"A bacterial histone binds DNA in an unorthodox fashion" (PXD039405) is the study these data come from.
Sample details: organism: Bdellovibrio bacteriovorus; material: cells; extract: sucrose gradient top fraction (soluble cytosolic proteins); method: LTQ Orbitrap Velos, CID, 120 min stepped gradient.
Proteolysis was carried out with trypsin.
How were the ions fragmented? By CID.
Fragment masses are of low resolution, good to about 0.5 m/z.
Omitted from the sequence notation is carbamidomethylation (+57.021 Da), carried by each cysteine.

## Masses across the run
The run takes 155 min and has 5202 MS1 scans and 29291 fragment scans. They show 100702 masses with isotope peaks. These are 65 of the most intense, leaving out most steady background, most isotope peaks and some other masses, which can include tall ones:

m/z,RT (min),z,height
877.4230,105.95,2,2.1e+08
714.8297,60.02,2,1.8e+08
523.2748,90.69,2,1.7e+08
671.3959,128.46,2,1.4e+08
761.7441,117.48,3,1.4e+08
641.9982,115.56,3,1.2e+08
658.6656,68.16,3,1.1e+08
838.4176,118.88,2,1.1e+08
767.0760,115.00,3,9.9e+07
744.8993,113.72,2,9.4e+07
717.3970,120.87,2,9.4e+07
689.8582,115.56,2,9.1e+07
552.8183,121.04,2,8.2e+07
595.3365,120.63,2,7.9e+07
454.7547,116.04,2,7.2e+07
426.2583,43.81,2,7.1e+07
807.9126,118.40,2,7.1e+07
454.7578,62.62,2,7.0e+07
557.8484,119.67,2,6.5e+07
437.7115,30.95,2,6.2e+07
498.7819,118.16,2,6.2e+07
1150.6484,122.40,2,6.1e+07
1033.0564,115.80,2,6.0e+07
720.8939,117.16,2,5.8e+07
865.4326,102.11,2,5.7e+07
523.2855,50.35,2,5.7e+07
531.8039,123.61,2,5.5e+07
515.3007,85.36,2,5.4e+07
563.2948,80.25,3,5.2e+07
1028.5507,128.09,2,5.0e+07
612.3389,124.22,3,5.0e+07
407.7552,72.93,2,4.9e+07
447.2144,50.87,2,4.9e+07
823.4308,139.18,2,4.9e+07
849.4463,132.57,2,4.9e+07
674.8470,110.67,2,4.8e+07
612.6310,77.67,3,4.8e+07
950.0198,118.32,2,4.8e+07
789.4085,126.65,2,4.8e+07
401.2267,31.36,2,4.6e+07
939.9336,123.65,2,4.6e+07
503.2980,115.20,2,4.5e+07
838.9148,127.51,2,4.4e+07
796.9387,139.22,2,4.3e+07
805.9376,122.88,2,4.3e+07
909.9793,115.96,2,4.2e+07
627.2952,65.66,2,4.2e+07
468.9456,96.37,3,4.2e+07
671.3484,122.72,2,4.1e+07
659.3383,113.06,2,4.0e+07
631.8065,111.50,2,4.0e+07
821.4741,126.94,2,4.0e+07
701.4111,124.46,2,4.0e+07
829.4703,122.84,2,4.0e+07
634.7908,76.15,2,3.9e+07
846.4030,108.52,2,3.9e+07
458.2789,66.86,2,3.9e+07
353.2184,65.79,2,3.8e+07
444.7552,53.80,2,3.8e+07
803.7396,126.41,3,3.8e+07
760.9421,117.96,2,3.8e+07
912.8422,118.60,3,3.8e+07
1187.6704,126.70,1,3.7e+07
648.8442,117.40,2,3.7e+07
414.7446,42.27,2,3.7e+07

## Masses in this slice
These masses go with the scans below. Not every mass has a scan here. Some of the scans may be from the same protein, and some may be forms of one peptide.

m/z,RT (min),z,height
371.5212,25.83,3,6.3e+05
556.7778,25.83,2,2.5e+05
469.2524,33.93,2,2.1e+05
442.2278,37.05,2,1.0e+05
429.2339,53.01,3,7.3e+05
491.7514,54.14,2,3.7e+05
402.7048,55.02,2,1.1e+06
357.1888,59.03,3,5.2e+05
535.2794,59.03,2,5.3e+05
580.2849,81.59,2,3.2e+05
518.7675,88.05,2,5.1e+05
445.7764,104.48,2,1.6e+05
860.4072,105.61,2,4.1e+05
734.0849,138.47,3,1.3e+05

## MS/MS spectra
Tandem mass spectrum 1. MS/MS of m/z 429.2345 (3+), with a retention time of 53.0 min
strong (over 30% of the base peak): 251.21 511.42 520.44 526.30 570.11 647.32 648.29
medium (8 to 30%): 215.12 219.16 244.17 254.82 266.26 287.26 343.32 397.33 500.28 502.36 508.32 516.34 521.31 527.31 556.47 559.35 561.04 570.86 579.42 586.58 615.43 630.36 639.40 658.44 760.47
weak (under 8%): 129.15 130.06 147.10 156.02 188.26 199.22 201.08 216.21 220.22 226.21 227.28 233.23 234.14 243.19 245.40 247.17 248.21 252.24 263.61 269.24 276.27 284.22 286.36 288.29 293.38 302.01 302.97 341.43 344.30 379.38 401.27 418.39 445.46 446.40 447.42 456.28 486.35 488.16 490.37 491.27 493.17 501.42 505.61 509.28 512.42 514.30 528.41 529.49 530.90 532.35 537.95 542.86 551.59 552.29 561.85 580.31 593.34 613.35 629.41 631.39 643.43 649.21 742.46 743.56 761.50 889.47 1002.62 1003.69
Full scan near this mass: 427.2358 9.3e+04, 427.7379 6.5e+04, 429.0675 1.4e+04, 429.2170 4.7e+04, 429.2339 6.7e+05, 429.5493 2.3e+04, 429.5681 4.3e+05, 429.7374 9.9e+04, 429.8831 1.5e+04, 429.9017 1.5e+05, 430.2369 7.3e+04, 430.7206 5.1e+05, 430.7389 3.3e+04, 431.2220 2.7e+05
Top candidate: FVREDIELHK (confidence 99%)
Source protein: Uncharacterized protein (Bd2680, Q6MJT8)
What each peak is:
- y1, 147.10
- a2, 219.16
- b2, 247.17
- y2-H2O, 266.26
- y2, 284.22
- y3, 397.33
- y4-H2O, 508.32
- y8-H2O++, 511.42
- y8++, 520.44
- y4, 526.30
- y4 M+1, 527.31
- b4, 532.35
- y9++, 570.11
- y5, 639.40
- b5, 647.32
- b5 M+1, 648.29
- b6, 760.47
- b6 M+1, 761.50
- b7, 889.47
- b8, 1002.62
- b8 M+1, 1003.69

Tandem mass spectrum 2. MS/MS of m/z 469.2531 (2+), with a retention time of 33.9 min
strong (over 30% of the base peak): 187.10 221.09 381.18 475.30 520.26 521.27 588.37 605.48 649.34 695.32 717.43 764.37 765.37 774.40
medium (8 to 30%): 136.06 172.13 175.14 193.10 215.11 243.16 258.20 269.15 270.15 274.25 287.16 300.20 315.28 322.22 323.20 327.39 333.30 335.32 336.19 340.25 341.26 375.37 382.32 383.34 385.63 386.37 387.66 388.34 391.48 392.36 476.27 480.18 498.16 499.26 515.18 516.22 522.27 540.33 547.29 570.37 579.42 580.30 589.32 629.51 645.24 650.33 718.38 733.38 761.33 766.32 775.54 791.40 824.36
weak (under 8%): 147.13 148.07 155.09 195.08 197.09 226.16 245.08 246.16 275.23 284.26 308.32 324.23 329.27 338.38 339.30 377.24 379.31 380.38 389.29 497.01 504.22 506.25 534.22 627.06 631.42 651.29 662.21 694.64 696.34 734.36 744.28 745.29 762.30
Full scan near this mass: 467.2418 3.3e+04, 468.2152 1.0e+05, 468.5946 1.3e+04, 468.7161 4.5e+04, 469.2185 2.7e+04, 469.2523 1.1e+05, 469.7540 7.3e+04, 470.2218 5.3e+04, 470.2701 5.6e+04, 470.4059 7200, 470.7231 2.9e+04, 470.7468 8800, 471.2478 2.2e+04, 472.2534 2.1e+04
Top candidate: unknown

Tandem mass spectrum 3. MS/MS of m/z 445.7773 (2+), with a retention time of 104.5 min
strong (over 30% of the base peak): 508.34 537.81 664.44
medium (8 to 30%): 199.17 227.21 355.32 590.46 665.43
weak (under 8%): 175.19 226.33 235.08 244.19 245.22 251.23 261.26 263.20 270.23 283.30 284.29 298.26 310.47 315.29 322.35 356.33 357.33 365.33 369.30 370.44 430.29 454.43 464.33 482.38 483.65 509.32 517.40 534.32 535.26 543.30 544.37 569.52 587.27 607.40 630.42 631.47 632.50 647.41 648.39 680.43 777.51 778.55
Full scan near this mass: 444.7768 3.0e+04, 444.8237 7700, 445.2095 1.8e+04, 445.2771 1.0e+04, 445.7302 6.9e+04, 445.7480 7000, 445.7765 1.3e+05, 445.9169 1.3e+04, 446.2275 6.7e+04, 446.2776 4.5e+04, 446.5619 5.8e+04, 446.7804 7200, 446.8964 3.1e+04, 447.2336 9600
Top candidate: LLGVVSFR (confidence 99%)
Source protein: Magnesium transporter MgtE (mgtE, Q6MK67)
What each peak is:
- a2, 199.17
- b2, 227.21
- b3, 284.29
- y2, 322.35
- a4, 355.32
- a5, 454.43
- b5-H2O, 464.33
- b5, 482.38
- y4, 508.34
- y4 M+1, 509.32
- y5-NH3, 590.46
- y5, 607.40
- y6-NH3, 647.41
- y6-NH3 M+1, 648.39
- y6, 664.44
- y6 M+1, 665.43
- y7, 777.51
- y7 M+1, 778.55

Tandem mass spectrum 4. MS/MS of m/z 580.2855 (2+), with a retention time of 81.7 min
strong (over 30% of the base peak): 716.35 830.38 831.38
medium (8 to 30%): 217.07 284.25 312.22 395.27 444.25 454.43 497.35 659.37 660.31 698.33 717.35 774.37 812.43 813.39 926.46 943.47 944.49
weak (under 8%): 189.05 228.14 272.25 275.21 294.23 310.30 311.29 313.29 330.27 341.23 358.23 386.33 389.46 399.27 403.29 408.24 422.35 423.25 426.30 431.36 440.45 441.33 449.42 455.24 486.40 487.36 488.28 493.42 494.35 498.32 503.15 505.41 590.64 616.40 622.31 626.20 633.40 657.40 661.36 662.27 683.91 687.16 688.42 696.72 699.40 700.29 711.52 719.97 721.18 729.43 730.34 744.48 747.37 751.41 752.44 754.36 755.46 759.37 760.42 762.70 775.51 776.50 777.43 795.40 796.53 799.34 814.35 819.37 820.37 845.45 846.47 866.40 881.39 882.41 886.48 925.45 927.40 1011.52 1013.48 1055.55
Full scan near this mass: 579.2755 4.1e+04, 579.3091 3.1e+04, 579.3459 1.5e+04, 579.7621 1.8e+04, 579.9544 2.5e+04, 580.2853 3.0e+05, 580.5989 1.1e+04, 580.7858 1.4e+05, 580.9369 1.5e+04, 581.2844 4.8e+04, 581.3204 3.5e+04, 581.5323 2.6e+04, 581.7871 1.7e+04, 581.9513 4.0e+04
Top candidate: DTINGTYTFK (confidence 99%)
Source protein: Uncharacterized protein (Bd2680, Q6MJT8)
What each peak is:
- a2, 189.05
- b2, 217.07
- y2, 294.23
- b3-H2O, 312.22
- y3, 395.27
- b4-H2O, 426.30
- b4, 444.25
- y5, 659.37
- y6-H2O, 698.33
- y6, 716.35
- y6 M+1, 717.35
- b7-H2O, 747.37
- y7-H2O, 812.43
- y7-NH3, 813.39
- y7-NH3 M+1, 814.35
- y7, 830.38
- y7 M+1, 831.38
- b8, 866.40
- y8-H2O, 925.45
- y8-NH3, 926.46
- y8-NH3 M+1, 927.40
- y8, 943.47
- y8 M+1, 944.49
- b9, 1013.48

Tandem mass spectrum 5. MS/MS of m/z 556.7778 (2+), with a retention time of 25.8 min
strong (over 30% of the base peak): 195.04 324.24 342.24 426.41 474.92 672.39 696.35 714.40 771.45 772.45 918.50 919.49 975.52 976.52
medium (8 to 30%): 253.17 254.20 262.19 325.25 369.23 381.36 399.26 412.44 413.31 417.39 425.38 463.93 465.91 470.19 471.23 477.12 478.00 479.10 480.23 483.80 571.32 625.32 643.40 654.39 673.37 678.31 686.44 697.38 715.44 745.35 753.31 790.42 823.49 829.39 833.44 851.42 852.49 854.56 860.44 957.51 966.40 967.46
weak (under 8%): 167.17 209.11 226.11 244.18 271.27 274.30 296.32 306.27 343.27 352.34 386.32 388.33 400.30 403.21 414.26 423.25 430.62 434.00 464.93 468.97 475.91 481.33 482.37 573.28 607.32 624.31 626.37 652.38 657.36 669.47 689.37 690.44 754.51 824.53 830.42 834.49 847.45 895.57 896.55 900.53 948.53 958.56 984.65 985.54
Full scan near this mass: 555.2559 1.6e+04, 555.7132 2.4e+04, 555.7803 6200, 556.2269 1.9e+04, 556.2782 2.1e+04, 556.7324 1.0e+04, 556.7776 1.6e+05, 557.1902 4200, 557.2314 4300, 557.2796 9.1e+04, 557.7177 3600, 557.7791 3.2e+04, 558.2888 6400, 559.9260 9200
Top candidate: HGFVTTAHDK (confidence 99%)
Source protein: Uncharacterized protein (Bd2680, Q6MJT8)
What each peak is:
- a2, 167.17
- b2, 195.04
- y2-H2O, 244.18
- y2, 262.19
- b3-H2O, 324.24
- b3, 342.24
- y7++, 386.32
- y3, 399.26
- y3 M+1, 400.30
- a4, 413.31
- b4-H2O, 423.25
- b8++, 426.41
- y4, 470.19
- y5, 571.32
- b6-H2O, 625.32
- b6-H2O M+1, 626.37
- b6, 643.40
- y6-H2O, 654.39
- y6, 672.39
- y6 M+1, 673.37
- a7, 686.44
- b7-H2O, 696.35
- b7-H2O M+1, 697.38
- b7, 714.40
- b7 M+1, 715.44
- y7, 771.45
- y7 M+1, 772.45
- a8, 823.49
- b8-H2O, 833.44
- b8-H2O M+1, 834.49
- b8, 851.42
- b8 M+1, 852.49
- y8-H2O, 900.53
- y8, 918.50
- y8 M+1, 919.49
- b9-H2O, 948.53
- y9-H2O, 957.51
- b9, 966.40
- b9 M+1, 967.46
- y9, 975.52
- y9 M+1, 976.52

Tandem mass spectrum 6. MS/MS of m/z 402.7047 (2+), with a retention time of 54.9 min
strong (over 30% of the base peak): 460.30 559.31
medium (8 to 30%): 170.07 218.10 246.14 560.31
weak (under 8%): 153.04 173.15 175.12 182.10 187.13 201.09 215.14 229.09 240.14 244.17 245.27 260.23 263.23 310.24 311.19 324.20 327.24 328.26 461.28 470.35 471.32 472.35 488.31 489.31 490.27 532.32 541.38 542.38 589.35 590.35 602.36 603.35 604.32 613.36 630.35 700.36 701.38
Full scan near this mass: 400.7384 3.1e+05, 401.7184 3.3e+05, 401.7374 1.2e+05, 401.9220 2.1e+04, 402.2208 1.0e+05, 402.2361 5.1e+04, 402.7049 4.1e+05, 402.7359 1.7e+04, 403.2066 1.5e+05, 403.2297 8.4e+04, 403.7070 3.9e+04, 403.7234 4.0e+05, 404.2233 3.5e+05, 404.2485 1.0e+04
Top candidate: MNLEAAR (confidence 55%); MALENAR (confidence 15%); NMVDGIR (confidence 10%); another sequence or form (confidence 20%)
The evidence is split between these peptides.
Source protein: YARHG domain-containing protein (Bd2480, Q6MKC2), if the peptide is right
What each peak is for the leading candidate:
- y1, 175.12
- a2, 218.10
- b2 or y2, 246.14
- b4-H2O, 470.35
- y5, 559.31
- y5 M+1, 560.31
- a6, 602.36

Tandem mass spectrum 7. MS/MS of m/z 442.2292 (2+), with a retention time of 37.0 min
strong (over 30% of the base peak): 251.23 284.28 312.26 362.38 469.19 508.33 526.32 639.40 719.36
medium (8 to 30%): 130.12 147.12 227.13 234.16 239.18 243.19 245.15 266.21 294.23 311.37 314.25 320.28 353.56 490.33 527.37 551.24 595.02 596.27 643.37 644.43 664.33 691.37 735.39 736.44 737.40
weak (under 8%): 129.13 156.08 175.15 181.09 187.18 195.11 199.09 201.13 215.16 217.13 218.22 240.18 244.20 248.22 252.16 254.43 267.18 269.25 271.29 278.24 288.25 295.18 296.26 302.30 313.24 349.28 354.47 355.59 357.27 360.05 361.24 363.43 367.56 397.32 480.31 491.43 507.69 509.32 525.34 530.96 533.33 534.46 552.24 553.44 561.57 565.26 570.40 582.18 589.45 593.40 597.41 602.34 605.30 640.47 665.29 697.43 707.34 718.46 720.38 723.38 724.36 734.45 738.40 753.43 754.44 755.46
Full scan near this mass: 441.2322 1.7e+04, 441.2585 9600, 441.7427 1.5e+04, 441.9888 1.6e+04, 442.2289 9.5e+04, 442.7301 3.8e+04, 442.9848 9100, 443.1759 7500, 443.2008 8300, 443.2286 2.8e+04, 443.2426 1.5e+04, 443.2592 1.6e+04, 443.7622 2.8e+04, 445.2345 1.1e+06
Against scan 1, this peptide measures about 402.24 Da lighter. Recurring here: that scan's y1, y2, y3, y4 and y5. Moved by the same mass: scan 1's b5 to 245.15 (b2 here).
Top candidate: EDIELHK (confidence 99%)
Source protein: Uncharacterized protein (Bd2680, Q6MJT8)
What each peak is:
- y1-H2O, 129.13
- y1-NH3, 130.12
- y1, 147.12
- a2, 217.13
- b2-H2O, 227.13
- b2, 245.15
- y2-H2O, 266.21
- y2, 284.28
- y5-H2O++, 311.37
- y5++, 320.28
- y3, 397.32
- b4-H2O, 469.19
- y4, 526.32
- y4 M+1, 527.37
- y5, 639.40
- y5 M+1, 640.47
- b6-H2O, 719.36
- b6-H2O M+1, 720.38
- b6, 737.40
- b6 M+1, 738.40

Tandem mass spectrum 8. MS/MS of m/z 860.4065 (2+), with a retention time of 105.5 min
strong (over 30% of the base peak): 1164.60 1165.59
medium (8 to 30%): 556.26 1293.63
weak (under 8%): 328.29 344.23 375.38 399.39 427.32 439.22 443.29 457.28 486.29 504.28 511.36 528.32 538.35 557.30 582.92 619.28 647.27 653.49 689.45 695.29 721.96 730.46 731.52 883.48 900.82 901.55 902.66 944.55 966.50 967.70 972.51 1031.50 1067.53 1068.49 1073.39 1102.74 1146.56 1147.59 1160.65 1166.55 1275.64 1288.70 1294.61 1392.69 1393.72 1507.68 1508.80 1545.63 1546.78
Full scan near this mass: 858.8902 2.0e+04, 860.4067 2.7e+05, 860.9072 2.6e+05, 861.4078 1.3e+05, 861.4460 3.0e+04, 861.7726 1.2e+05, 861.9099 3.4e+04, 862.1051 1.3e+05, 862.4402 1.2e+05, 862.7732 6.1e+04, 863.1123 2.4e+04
Top candidate: VIDVEPTFAEDEAER (confidence 99%)
Source protein: Uncharacterized protein (Bd2680, Q6MJT8)
What each peak is:
- b3, 328.29
- a4, 399.39
- b4, 427.32
- y4, 504.28
- a5, 528.32
- b5-H2O, 538.35
- b5, 556.26
- b5 M+1, 557.30
- y10++, 582.92
- y5, 619.28
- y11++, 647.27
- y6-H2O, 730.46
- b8-H2O, 883.48
- b8, 901.55
- b8 M+1, 902.66
- a9, 944.55
- y8, 966.50
- y8 M+1, 967.70
- b9, 972.51
- y9, 1067.53
- y9 M+1, 1068.49
- y10-H2O, 1146.56
- y10, 1164.60
- y10 M+1, 1165.59
- y11-H2O, 1275.64
- y11, 1293.63
- y11 M+1, 1294.61
- y12, 1392.69
- y12 M+1, 1393.72
- y13, 1507.68
- y13 M+1, 1508.80

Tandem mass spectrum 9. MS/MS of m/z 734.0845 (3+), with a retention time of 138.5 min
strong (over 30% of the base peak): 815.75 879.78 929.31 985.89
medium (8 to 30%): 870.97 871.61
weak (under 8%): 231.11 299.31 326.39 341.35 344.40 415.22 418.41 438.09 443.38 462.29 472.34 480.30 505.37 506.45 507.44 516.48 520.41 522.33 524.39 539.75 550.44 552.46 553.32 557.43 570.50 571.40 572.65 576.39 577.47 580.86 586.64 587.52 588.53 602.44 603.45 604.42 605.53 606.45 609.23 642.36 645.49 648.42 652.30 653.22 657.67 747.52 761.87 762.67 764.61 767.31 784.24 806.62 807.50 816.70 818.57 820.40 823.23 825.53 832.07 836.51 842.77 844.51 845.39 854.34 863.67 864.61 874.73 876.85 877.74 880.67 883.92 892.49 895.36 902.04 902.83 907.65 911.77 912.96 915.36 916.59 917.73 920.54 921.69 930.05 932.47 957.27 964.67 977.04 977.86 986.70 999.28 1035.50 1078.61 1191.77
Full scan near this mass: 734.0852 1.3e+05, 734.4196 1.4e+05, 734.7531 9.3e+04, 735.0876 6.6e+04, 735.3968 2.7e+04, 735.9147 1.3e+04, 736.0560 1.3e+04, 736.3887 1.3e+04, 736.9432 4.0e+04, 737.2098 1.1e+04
Top candidate: unidentified

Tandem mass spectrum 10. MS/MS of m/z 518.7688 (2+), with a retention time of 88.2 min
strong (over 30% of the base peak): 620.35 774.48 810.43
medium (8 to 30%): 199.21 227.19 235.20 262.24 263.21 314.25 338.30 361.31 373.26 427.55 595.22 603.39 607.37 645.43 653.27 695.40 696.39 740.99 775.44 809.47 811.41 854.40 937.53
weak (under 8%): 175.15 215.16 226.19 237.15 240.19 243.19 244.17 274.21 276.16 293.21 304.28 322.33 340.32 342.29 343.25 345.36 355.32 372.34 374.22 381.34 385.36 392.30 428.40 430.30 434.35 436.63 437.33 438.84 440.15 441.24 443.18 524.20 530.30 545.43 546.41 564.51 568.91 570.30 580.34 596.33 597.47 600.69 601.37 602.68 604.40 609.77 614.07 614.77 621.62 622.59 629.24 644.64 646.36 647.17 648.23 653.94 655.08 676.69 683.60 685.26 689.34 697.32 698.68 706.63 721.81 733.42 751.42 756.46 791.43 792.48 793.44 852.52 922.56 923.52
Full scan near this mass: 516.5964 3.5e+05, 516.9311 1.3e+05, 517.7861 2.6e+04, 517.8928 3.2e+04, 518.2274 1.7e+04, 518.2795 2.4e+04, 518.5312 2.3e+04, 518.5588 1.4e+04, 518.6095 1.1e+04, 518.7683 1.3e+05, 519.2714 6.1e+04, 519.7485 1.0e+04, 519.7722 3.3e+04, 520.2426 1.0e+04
Top candidate: VYEDLLER (confidence 99%)
Source protein: Uncharacterized protein (Bd2680, Q6MJT8)
What each peak is:
- y1, 175.15
- a2, 235.20
- y2, 304.28
- b3, 392.30
- y4, 530.30
- b5, 620.35
- y5, 645.43
- y5 M+1, 646.36
- b6, 733.42
- y6-H2O, 756.46
- y6, 774.48
- y6 M+1, 775.44
- y7, 937.53

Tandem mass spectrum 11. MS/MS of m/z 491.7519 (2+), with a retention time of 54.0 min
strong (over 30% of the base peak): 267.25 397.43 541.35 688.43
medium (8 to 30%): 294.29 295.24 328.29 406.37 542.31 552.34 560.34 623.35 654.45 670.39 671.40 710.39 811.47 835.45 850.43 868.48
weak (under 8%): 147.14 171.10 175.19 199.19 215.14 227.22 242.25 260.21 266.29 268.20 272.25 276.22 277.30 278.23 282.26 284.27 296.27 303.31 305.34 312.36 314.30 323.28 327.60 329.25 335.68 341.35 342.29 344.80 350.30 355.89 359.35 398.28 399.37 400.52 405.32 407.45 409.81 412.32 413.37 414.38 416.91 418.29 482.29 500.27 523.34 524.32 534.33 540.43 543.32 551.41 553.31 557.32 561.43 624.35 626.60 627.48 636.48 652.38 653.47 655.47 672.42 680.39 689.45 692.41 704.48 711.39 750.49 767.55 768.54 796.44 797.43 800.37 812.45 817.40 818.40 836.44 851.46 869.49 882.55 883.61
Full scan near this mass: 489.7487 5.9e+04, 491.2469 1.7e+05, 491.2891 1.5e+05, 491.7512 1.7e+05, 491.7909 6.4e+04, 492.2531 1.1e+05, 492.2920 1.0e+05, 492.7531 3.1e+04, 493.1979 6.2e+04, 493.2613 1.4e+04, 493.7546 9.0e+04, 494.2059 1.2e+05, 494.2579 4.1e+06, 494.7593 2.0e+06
Top candidate: unassigned

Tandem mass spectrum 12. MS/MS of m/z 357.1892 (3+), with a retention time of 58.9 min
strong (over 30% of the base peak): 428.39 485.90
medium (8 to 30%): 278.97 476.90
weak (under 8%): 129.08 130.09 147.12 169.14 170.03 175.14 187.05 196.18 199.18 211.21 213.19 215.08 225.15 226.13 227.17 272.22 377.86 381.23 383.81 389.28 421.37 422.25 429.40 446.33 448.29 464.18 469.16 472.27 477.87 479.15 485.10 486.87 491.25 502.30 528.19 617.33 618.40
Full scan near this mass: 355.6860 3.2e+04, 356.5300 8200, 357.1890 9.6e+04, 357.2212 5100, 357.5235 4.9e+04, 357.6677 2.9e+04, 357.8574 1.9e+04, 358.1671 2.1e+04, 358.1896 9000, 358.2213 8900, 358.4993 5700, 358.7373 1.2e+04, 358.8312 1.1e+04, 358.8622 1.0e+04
Top candidate: VDTHDLLEK (confidence 99%)
Source protein: Uncharacterized protein (Bd2680, Q6MJT8)
What each peak is:
- y1-H2O, 129.08
- y1, 147.12
- b2, 215.08
- y6++, 377.86
- y3, 389.28
- y7++, 428.39
- y8-H2O++, 476.90
- y8++, 485.90
- y5, 617.33
- y5 M+1, 618.40

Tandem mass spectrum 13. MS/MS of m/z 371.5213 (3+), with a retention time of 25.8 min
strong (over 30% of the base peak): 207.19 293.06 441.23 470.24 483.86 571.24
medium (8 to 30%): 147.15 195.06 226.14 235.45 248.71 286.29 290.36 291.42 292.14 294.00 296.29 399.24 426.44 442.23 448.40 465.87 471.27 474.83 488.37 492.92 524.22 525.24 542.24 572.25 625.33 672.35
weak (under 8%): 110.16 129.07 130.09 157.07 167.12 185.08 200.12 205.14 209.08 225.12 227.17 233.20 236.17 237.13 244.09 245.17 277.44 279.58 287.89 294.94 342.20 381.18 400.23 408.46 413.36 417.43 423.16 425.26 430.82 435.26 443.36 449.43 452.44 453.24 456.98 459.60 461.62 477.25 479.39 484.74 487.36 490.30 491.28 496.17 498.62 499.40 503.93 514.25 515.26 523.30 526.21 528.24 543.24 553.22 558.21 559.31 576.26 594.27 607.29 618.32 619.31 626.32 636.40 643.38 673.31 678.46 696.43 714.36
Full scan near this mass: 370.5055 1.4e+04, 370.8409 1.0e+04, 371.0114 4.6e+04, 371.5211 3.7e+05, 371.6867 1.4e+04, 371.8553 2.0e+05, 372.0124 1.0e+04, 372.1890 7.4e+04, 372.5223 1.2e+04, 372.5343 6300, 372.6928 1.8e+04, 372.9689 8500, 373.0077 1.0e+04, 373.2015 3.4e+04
Same neutral mass as scan 5, at another charge and at about the same time. Recurring here: that scan's b3, b6, b7, b8++, y3, y4, y5 and y6.
Top candidate: HGFVTTAHDK (confidence 99%)
Source protein: Uncharacterized protein (Bd2680, Q6MJT8)
What each peak is:
- y1, 147.15
- a2, 167.12
- b2, 195.06
- y5++, 286.29
- b3, 342.20
- y3-H2O, 381.18
- y3, 399.24
- y3 M+1, 400.23
- b8++, 426.44
- b4, 441.23
- b4 M+1, 442.23
- y4, 470.24
- y4 M+1, 471.27
- b9-H2O++, 474.83
- b9++, 483.86
- y9++, 488.37
- b5-H2O, 524.22
- b5-H2O M+1, 525.24
- b5, 542.24
- b5 M+1, 543.24
- y5, 571.24
- y5 M+1, 572.25
- b6-H2O, 625.33
- b6-H2O M+1, 626.32
- b6, 643.38
- y6, 672.35
- y6 M+1, 673.31
- b7, 714.36

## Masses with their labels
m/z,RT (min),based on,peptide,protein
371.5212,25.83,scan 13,HGFVTTAHDK,Uncharacterized protein (Q6MJT8)
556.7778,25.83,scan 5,HGFVTTAHDK,Uncharacterized protein (Q6MJT8)
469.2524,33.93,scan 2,unassigned,-
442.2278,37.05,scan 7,EDIELHK,Uncharacterized protein (Q6MJT8)
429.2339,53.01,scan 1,FVREDIELHK,Uncharacterized protein (Q6MJT8)
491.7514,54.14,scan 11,unassigned,-
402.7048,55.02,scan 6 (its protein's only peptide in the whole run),MNLEAAR (uncertain),"YARHG domain-containing protein (Q6MKC2), if the peptide is right (rests on one peptide)"
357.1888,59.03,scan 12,VDTHDLLEK,Uncharacterized protein (Q6MJT8)
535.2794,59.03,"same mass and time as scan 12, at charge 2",VDTHDLLEK,Uncharacterized protein (Q6MJT8)
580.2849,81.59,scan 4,DTINGTYTFK,Uncharacterized protein (Q6MJT8)
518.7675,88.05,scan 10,VYEDLLER,Uncharacterized protein (Q6MJT8)
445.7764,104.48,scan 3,LLGVVSFR,mgtE
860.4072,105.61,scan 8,VIDVEPTFAEDEAER,Uncharacterized protein (Q6MJT8)
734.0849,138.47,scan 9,unassigned,-

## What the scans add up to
- Scans 1, 4, 5, 7, 8, 10, 12 and 13: 7 peptides of Uncharacterized protein (Bd2680, Q6MJT8). These scans cover residues 1125-1134, 1283-1292, 1389-1396, 1421-1435 and 1493-1511 of its 1572 residues.